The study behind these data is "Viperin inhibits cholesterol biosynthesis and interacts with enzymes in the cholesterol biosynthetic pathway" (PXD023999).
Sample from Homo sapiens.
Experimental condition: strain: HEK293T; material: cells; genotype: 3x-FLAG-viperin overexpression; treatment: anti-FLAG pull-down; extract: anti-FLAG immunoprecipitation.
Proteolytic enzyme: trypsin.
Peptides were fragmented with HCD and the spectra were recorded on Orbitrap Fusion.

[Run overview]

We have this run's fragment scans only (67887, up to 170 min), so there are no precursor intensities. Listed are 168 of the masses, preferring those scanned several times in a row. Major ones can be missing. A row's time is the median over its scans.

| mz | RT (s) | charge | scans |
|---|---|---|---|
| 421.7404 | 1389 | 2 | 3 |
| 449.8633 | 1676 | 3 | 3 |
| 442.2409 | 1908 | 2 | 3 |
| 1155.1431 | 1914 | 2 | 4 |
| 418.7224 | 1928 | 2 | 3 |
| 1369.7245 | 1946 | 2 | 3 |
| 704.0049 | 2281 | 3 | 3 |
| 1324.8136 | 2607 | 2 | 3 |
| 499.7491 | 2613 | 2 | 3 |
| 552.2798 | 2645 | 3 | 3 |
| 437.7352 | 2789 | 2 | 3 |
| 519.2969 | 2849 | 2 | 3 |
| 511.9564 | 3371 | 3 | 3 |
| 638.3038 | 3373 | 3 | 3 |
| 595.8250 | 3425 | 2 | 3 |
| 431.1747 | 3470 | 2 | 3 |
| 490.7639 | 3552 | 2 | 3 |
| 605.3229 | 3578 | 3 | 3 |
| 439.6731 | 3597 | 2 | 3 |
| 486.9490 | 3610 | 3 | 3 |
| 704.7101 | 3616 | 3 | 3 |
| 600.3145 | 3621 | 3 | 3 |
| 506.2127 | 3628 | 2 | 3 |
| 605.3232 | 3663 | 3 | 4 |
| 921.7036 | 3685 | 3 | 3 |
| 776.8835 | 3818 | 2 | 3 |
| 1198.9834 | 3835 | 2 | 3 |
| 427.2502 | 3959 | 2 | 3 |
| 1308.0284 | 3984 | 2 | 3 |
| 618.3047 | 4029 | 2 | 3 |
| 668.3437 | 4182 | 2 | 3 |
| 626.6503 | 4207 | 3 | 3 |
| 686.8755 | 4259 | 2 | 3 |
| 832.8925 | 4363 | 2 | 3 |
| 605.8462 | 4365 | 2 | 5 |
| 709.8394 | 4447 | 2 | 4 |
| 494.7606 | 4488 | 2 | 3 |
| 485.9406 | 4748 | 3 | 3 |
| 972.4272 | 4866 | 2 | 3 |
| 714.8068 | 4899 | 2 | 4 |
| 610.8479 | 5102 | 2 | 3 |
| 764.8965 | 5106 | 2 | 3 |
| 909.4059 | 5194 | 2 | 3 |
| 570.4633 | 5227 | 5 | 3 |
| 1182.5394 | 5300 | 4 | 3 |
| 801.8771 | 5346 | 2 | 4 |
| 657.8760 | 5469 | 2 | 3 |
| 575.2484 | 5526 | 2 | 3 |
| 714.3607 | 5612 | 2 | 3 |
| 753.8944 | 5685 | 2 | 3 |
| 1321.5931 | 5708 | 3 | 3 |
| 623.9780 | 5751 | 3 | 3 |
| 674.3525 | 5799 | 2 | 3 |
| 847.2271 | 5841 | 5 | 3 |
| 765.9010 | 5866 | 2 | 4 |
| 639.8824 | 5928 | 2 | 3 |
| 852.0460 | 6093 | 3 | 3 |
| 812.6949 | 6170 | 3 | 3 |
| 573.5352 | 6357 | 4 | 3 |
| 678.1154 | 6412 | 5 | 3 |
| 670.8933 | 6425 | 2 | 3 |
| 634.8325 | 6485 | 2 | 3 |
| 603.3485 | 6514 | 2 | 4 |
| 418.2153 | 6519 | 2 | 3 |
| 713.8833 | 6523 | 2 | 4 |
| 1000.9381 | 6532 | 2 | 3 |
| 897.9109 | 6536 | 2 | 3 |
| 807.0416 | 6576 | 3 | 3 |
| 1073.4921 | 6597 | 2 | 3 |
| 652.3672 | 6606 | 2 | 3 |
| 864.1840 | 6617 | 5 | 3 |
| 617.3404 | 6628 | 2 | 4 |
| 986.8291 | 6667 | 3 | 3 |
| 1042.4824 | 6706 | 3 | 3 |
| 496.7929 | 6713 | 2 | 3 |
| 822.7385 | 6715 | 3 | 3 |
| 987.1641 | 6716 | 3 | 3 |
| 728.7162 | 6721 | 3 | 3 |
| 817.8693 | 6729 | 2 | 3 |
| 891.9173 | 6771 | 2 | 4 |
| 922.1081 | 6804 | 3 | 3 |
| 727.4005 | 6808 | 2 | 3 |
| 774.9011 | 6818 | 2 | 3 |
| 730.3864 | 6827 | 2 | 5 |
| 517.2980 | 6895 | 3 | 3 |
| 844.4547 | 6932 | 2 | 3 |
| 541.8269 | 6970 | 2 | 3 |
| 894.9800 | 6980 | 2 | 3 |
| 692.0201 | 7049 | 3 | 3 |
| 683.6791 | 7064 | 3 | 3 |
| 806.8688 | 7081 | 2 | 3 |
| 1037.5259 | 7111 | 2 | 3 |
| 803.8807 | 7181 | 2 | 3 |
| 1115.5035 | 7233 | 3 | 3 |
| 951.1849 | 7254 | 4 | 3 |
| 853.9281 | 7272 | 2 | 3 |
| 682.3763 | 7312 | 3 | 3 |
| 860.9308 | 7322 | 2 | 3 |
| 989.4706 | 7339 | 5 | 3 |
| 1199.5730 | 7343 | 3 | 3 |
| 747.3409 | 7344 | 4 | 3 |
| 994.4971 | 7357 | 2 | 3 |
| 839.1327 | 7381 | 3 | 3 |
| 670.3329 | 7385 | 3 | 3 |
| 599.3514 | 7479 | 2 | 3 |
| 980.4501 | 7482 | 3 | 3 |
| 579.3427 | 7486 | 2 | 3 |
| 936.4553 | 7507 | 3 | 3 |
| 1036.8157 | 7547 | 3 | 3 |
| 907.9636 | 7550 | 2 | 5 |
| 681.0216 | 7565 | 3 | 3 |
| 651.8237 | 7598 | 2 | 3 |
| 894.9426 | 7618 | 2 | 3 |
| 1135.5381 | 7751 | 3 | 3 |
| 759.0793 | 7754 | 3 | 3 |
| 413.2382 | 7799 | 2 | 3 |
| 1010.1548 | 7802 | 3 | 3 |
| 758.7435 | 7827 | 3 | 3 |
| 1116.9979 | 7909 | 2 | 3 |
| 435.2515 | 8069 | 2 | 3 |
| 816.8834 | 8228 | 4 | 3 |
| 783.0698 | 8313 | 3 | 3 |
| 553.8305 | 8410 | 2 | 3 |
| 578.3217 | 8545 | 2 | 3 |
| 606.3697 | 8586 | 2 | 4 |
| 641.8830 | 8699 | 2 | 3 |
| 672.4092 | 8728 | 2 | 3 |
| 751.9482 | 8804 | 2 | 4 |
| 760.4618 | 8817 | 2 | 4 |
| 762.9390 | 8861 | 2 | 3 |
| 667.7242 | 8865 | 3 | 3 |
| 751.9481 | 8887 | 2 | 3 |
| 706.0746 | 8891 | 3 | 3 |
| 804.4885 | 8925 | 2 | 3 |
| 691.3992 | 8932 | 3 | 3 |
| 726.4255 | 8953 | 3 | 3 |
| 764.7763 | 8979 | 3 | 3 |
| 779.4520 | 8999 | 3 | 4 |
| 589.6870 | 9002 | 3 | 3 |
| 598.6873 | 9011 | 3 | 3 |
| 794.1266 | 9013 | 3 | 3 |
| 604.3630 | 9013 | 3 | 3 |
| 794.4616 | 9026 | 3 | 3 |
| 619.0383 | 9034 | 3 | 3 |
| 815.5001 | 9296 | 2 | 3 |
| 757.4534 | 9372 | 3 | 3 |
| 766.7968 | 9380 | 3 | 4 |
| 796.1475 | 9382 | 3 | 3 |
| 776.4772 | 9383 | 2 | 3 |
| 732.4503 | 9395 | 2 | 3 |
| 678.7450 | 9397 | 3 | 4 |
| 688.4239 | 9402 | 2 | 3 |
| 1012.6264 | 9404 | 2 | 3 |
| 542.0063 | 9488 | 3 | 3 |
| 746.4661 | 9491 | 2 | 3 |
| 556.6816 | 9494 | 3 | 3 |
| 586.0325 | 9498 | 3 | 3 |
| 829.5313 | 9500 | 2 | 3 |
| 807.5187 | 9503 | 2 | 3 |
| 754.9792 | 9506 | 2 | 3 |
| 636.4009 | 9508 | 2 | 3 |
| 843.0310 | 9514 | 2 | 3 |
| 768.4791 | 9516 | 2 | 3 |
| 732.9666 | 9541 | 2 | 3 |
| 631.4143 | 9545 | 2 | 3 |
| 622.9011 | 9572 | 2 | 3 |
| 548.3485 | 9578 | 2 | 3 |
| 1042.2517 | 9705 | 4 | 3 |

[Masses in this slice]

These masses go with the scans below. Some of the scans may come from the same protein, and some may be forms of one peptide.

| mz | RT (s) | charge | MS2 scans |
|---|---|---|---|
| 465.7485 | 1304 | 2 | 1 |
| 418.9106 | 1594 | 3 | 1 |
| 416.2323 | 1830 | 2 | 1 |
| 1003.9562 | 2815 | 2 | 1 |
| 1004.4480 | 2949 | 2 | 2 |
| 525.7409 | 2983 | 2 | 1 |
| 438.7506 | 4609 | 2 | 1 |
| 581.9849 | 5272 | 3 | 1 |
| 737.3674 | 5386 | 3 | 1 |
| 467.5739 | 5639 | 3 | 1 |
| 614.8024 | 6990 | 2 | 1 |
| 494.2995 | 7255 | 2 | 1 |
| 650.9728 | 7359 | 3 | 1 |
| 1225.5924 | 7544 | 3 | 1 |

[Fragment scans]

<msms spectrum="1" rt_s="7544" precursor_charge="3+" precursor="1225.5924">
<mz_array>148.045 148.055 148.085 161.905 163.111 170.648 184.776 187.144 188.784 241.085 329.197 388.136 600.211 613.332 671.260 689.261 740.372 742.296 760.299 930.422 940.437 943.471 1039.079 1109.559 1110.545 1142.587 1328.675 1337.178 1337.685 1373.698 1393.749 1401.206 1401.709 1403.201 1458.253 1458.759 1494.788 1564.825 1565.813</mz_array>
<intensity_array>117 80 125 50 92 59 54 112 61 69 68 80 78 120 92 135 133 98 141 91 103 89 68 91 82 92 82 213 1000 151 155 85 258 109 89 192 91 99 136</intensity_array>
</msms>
Shortlist: no peptide assigned

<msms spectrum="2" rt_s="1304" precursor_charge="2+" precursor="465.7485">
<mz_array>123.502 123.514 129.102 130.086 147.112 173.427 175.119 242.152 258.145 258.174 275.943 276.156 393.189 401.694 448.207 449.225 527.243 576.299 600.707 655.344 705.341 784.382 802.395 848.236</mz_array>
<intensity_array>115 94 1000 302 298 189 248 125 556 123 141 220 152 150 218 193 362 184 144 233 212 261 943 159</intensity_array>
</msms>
Shortlist:
1. KPEKGDEK [99%]
Source protein: Regulator of nonsense transcripts 3B (UPF3B, Q9BZI7)
Peaks accounted for: 147.112 y1, 276.156 y2, 448.207 y4, 576.299 y5, 705.341 y6, 802.395 y7, 401.694 y7^2, 242.152 b4^2, 655.344 b6, 784.382 b7, 129.102 y1-18, 130.086 y1-17, 258.145 y2-18, 393.189 y7-17^2, 527.243 int PEKGD

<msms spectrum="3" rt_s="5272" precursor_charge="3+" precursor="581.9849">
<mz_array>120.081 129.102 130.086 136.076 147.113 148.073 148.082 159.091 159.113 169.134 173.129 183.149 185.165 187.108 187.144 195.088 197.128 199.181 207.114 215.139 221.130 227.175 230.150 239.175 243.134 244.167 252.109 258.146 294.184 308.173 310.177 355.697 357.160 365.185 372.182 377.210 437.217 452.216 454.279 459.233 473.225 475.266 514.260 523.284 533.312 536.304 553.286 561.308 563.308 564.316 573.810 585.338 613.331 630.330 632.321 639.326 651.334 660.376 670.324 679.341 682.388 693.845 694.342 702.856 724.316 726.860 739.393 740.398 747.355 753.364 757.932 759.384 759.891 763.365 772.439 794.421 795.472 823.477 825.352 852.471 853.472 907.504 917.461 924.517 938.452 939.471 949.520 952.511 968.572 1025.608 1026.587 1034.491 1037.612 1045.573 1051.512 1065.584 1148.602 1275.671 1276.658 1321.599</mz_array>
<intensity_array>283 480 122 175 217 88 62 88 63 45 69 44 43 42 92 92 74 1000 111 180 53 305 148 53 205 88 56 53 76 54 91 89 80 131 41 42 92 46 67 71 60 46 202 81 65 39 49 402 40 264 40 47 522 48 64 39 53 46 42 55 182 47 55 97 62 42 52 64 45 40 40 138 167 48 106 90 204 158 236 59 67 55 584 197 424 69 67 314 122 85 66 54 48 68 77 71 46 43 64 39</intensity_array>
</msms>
Shortlist:
1. LIIEETKPC(cam)VPVSMK [99%]
Source protein: Ankyrin-3 (ANK3, Q12955)
Peaks accounted for: 147.113 y1, 365.185 y3, 561.308 y5, 660.376 y6, 917.461 y8, 459.233 y8^2, 1045.573 y9, 523.284 y9^2, 573.810 y10^2, 702.856 y12^2, 759.384 y13^2, 227.175 b2, 129.102 y1-18, 130.086 y1-17, 693.845 y12-18^2, 694.342 y12-17^2, 907.504 b8-17, 199.181 a2, 357.160 int PC(cam)V, 473.225 int IEET, 759.891 y13^2 13C

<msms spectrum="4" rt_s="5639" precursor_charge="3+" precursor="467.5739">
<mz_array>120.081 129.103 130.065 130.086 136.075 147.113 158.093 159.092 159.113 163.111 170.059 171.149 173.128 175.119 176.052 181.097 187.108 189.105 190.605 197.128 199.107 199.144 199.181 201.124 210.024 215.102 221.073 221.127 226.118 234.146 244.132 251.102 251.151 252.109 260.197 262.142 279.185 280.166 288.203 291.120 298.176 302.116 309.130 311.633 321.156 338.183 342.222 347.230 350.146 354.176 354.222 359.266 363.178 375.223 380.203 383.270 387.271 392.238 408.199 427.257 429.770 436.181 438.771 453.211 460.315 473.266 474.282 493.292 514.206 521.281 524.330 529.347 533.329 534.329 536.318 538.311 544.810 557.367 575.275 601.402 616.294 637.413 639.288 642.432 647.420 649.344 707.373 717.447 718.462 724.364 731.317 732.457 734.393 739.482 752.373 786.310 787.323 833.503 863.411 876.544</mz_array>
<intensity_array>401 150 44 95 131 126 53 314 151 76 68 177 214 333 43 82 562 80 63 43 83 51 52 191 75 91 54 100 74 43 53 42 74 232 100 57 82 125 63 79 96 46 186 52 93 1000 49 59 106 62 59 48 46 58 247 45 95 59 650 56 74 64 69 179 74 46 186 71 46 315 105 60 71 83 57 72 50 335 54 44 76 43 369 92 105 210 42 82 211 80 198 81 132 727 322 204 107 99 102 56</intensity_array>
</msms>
Shortlist:
1. HNGVIQLWDYR [99%]
Source protein: Coatomer subunit alpha (COPA, P53621)
Peaks accounted for: 175.119 y1, 338.183 y2, 453.211 y3, 639.288 y4, 752.373 y5, 252.109 b2, 309.130 b3, 408.199 b4, 521.281 b5, 649.344 b6, 158.093 y1-17, 321.156 y2-17, 436.181 y3-17, 311.633 y4-17^2, 863.411 y6-17, 291.120 b3-18, 380.203 a4, 493.292 a5, 136.075 imm. Y, 159.092 imm. W

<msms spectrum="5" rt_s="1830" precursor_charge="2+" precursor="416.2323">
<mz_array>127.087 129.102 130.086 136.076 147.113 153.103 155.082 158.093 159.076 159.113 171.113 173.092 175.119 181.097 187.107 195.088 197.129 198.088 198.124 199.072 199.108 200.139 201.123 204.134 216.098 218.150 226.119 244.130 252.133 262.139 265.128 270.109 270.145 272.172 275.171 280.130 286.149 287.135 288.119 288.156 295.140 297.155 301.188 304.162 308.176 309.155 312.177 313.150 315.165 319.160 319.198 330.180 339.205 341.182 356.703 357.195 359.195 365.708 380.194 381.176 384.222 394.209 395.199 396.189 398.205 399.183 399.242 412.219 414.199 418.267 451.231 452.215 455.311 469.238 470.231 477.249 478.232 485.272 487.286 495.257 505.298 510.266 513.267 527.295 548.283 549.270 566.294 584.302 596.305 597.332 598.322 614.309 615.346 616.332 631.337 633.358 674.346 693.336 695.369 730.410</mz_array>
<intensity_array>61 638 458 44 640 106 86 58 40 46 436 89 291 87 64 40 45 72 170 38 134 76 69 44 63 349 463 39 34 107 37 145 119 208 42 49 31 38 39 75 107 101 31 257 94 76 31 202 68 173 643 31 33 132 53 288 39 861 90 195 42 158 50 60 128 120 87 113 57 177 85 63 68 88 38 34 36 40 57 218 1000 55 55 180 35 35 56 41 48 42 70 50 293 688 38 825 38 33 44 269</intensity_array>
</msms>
Shortlist:
1. TPQSVTAK [99%]
Source protein: Protein LYRIC (MTDH, Q86UE4)
Peaks accounted for: 147.113 y1, 218.150 y2, 319.198 y3, 418.267 y4, 505.298 y5, 633.358 y6, 730.410 y7, 365.708 y7^2, 199.108 b2, 414.199 b4, 513.267 b5, 614.309 b6, 129.102 y1-18, 130.086 y1-17, 200.139 y2-18, 201.123 y2-17, 301.188 y3-18, 487.286 y5-18, 615.346 y6-18, 616.332 y6-17, 308.176 y6-18^2, 356.703 y7-18^2, 357.195 y7-17^2, 181.097 b2-18, 309.155 b3-18, 396.189 b4-18, 495.257 b5-18, 596.305 b6-18, 171.113 a2, 485.272 a5, 155.082 int TA-18, 159.113 int SV-28, 173.092 int TA, 187.107 int SV, 198.088 int QS-18, 198.124 int PQ-28, 216.098 int QS, 226.119 int PQ, 270.145 int SVT-18, 288.156 int SVT, 295.140 int PQS-18, 297.155 int QSV-18, 313.150 int PQS, 315.165 int QSV, 359.195 int SVTA, 412.219 int PQSV, 584.302 int PQSVTA

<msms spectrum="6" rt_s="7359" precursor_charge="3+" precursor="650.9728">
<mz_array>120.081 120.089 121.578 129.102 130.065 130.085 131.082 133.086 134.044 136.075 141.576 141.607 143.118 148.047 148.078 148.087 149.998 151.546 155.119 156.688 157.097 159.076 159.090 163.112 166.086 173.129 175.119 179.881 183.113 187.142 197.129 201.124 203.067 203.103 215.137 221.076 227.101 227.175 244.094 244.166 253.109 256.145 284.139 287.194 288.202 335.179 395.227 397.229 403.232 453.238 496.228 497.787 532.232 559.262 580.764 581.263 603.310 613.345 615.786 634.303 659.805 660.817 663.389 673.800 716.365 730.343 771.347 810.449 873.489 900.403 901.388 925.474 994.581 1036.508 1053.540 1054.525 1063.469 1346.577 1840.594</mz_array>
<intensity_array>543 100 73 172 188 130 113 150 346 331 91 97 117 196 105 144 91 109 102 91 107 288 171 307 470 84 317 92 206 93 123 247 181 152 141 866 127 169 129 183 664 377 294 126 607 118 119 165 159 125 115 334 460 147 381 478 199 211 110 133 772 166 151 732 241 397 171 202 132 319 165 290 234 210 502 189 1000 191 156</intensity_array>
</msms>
Shortlist:
1. TTFFHHEYPWILSASD [99%]
Source protein: Coatomer subunit alpha (COPA, P53621)
Peaks accounted for: 134.044 y1, 221.076 y2, 203.103 b2, 634.303 b5, 771.347 b6, 900.403 b7, 1063.469 b8, 532.232 b8^2, 580.764 b9^2, 1346.577 b10, 673.800 b10^2, 730.343 b11^2, 203.067 y2-18, 120.081 imm. F, 136.075 imm. Y, 159.090 imm. W, 581.263 b9^2 13C

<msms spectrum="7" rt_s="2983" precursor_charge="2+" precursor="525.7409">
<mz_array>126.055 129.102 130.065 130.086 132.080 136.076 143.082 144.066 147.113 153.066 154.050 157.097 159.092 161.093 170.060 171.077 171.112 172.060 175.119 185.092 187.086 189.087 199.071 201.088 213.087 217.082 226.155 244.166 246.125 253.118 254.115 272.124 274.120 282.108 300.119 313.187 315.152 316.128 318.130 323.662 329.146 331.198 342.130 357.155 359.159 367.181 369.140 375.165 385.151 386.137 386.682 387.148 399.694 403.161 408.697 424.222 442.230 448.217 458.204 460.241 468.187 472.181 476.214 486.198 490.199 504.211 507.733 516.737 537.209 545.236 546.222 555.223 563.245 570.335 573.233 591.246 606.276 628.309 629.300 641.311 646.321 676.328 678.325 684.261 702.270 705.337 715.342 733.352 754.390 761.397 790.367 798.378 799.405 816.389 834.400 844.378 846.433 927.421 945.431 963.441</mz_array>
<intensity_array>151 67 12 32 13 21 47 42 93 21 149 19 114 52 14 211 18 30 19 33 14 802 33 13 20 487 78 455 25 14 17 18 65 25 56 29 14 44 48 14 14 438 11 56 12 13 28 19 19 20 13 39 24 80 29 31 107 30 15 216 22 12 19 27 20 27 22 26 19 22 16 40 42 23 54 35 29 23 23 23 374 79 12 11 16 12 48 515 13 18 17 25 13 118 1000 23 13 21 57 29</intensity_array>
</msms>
Shortlist:
1. SETSWESPK [99%]
Source protein: Protein LYRIC (MTDH, Q86UE4)
Peaks accounted for: 147.113 y1, 244.166 y2, 331.198 y3, 460.241 y4, 646.321 y5, 323.662 y5^2, 733.352 y6, 367.181 y6^2, 834.400 y7, 963.441 y8, 217.082 b2, 318.130 b3, 591.246 b5, 129.102 y1-18, 130.086 y1-17, 226.155 y2-18, 313.187 y3-18, 442.230 y4-18, 628.309 y5-18, 629.300 y5-17, 315.152 y5-17^2, 715.342 y6-18, 816.389 y7-18, 408.697 y7-18^2, 945.431 y8-18, 199.071 b2-18, 300.119 b3-18, 387.148 b4-18, 573.233 b5-18, 702.270 b6-18, 189.087 a2, 563.245 a5, 516.737 parent-18^2, 157.097 int SP-28, 185.092 int SP, 246.125 int SW-28, 274.120 int SW, 316.128 int WE, 357.155 int TSW-18, 375.165 int TSW, 385.151 int SWE-18, 403.161 int SWE, 504.211 int ETSW, 159.092 imm. W

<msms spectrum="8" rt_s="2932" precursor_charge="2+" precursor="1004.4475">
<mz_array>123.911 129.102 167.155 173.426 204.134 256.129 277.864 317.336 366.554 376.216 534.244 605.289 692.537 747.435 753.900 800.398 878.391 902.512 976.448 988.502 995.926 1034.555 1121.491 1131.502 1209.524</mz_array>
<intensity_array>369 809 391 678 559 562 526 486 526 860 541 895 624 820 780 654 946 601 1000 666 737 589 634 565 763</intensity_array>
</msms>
Shortlist:
1. KTEPSAWSQDTGDANTN(deam)GK [85%]
Source protein: Protein LYRIC (MTDH, Q86UE4)
Peaks accounted for: 204.134 y2, 534.244 y5, 605.289 y6, 878.391 y9, 1121.491 y11, 800.398 b7, 129.102 y1-18, 995.926 parent-17^2, 256.129 int PSA

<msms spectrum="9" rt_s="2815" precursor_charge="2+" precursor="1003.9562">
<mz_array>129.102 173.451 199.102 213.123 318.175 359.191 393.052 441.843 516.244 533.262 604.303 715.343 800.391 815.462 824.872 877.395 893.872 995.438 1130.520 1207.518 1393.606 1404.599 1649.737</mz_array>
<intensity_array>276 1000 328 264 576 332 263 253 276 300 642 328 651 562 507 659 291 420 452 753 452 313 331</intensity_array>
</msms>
Compared with scan 8, the neutral mass is about 0.98 Da lighter. Recurring here: that scan's b7. Shifted by that mass: scan 8's y5 to 533.262, y6 to 604.303, y9 to 877.395.
Shortlist:
1. KTEPSAWSQDTGDANTNGK [90%]
Source protein: Protein LYRIC (MTDH, Q86UE4)
Peaks accounted for: 318.175 y3, 533.262 y5, 604.303 y6, 877.395 y9, 1207.518 y12, 1393.606 y13, 824.872 y16^2, 359.191 b3, 800.391 b7, 1130.520 b10, 129.102 y1-18, 516.244 y5-17, 213.123 b2-17, 893.872 b17-17^2, 995.438 parent-17^2

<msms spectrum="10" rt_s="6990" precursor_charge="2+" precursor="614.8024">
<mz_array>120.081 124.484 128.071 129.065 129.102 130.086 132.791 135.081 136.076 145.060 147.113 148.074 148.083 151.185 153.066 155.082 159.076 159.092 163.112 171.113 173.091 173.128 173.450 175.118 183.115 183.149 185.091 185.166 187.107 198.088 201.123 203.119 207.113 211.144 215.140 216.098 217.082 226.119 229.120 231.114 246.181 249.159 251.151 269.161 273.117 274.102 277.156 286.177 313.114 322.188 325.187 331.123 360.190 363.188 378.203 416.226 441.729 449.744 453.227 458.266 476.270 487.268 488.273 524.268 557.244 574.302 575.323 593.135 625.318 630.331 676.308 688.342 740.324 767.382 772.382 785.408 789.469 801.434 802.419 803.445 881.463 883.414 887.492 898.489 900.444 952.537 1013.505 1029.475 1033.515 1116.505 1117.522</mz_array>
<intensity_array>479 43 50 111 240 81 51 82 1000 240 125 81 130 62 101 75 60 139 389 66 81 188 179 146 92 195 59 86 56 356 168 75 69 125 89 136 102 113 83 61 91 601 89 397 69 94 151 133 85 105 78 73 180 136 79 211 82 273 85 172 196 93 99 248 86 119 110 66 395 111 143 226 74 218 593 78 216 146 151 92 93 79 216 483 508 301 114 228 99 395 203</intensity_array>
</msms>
Shortlist:
1. GSADPLNSAFHL [99%]
Source protein: Exosome RNA helicase MTR4 (MTREX, P42285)
Peaks accounted for: 269.161 y2, 416.226 y3, 487.268 y4, 574.302 y5, 688.342 y6, 801.434 y7, 898.489 y8, 449.744 y8^2, 1013.505 y9, 145.060 b2, 216.098 b3, 331.123 b4, 251.151 y2-18, 881.463 y8-17, 198.088 b3-18, 313.114 b4-18, 274.102 int SAD, 325.187 int PLN, 120.081 imm. F

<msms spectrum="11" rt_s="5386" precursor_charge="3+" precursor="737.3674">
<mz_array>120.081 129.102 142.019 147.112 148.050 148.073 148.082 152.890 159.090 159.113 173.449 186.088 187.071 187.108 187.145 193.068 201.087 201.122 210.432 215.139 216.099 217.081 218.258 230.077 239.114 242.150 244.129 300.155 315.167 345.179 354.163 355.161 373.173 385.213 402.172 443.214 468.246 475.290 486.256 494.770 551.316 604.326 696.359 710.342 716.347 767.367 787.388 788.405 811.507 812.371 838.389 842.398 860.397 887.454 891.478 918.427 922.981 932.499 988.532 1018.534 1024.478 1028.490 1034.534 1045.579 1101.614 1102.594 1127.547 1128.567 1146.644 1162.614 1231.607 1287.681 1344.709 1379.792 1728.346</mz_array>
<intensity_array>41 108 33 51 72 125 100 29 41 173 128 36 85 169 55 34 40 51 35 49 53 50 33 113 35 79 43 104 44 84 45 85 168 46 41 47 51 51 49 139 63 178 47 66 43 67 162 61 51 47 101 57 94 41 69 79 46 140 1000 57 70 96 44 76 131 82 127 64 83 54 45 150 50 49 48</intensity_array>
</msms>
Shortlist: no confident match
Seems to contain ions of: SVGELPSTVESLQK [z=2] - 147.112 y1, 187.108 b2, 244.129 b3, 373.173 b4, 475.290 y4, 486.256 b5, 604.326 y5, 891.478 y8, 988.532 y9, 1101.614 y10, 1287.681 y12

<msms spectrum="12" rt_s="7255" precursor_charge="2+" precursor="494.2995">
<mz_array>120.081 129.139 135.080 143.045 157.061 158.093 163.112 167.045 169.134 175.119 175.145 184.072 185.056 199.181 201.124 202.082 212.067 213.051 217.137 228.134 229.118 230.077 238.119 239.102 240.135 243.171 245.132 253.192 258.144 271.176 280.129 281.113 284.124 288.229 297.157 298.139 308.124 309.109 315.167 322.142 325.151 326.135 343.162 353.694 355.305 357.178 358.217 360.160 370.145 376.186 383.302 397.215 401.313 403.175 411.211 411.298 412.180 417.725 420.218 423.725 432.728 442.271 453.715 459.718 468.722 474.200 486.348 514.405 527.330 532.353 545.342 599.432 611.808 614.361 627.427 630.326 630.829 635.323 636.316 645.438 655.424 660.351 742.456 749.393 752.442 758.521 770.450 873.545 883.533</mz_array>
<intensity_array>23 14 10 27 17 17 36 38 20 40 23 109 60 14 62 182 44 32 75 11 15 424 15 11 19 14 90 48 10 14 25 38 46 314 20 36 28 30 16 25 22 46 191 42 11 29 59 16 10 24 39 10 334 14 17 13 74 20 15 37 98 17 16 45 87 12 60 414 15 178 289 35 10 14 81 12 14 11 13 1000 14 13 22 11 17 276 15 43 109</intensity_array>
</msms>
Shortlist:
1. NLDLTKRK [35%]
Source protein: Rho guanine nucleotide exchange factor 12 (ARHGEF12, Q9NZN5), if the peptide is right
Peaks accounted for: 532.353 y4, 645.438 y5, 873.545 y7, 228.134 b2, 343.162 b3, 627.427 y5-18, 742.456 y6-18, 325.151 b3-18, 326.135 b3-17, 315.167 a3

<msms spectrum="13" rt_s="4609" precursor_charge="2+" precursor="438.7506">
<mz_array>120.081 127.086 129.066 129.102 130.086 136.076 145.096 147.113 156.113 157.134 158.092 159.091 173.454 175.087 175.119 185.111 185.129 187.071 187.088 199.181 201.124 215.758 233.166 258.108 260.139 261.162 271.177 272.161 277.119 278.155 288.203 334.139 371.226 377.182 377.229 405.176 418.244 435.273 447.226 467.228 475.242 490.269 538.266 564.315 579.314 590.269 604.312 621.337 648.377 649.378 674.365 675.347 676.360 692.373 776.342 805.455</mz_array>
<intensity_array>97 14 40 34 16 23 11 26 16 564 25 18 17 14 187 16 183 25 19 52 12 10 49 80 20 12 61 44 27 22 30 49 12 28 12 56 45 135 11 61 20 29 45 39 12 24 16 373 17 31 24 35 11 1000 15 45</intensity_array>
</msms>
Shortlist:
1. ALAGEFIR [99%]
Source protein: Endoplasmic reticulum resident protein 29 (ERP29, P30040)
Peaks accounted for: 175.119 y1, 288.203 y2, 435.273 y3, 564.315 y4, 621.337 y5, 692.373 y6, 805.455 y7, 185.129 b2, 158.092 y1-17, 271.177 y2-17, 418.244 y3-17, 604.312 y5-17, 674.365 y6-18, 675.347 y6-17, 157.134 a2, 129.066 int AG, 187.071 int GE, 233.166 int FI-28, 258.108 int AGE, 261.162 int FI, 277.119 int EF, 334.139 int GEF, 405.176 int AGEF, 447.226 int GEFI, 120.081 imm. F

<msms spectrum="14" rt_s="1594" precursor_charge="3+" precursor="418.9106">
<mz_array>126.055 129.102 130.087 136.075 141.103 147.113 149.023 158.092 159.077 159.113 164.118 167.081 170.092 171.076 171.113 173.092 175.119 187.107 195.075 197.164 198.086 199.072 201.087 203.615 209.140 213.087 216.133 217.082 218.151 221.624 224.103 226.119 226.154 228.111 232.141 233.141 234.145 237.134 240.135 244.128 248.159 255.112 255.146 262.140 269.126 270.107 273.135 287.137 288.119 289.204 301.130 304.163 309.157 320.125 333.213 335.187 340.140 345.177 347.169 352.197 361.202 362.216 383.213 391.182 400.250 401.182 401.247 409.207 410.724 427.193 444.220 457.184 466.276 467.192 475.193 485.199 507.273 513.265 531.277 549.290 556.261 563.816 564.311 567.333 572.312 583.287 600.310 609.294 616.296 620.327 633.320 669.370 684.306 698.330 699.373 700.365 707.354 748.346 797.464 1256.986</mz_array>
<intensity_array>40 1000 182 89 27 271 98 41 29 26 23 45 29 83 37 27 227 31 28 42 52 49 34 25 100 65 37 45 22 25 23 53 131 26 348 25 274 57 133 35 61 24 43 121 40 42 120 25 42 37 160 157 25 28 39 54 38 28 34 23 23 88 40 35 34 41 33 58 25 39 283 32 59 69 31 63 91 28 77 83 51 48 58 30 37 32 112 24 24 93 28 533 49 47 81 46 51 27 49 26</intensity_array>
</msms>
Shortlist:
1. KLSEKPKPN(deam)GR [99%]
Source protein: Protein LYRIC (MTDH, Q86UE4)
Peaks accounted for: 175.119 y1, 232.141 y2, 347.169 y3, 444.220 y4, 572.312 y5, 669.370 y6, 335.187 y6^2, 797.464 y7, 507.273 y9^2, 563.816 y10^2, 158.092 y1-17, 427.193 y4-17, 270.107 int PN(deam)G, 345.177 int SEK

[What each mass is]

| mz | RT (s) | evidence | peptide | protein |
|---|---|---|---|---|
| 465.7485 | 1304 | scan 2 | KPEKGDEK | UPF3B |
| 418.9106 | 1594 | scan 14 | KLSEKPKPN(deam)GR | MTDH |
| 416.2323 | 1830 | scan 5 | TPQSVTAK | MTDH |
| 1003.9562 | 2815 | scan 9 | KTEPSAWSQDTGDANTNGK | MTDH |
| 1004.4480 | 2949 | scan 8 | KTEPSAWSQDTGDANTN(deam)GK | MTDH |
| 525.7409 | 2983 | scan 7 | SETSWESPK | MTDH |
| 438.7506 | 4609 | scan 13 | ALAGEFIR | ERP29 |
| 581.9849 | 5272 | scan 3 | LIIEETKPC(cam)VPVSMK | ANK3 |
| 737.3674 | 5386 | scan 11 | not assigned | - |
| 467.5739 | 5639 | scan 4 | HNGVIQLWDYR | COPA |
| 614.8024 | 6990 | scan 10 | GSADPLNSAFHL | MTREX |
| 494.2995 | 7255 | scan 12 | NLDLTKRK (only a guess) | ARHGEF12, if the peptide is right |
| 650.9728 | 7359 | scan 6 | TTFFHHEYPWILSASD | COPA |
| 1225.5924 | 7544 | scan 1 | not assigned | - |

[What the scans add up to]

- Scans 4 and 6: 2 peptides of Coatomer subunit alpha (COPA, P53621). These scans cover residues 29-39 and 98-113 of its 1224 residues.
- Scans 5, 7, 8, 9 and 14: 4 peptides of Protein LYRIC (MTDH, Q86UE4). These scans cover residues 121-131, 143-150, 316-334 and 562-570 of its 582 residues.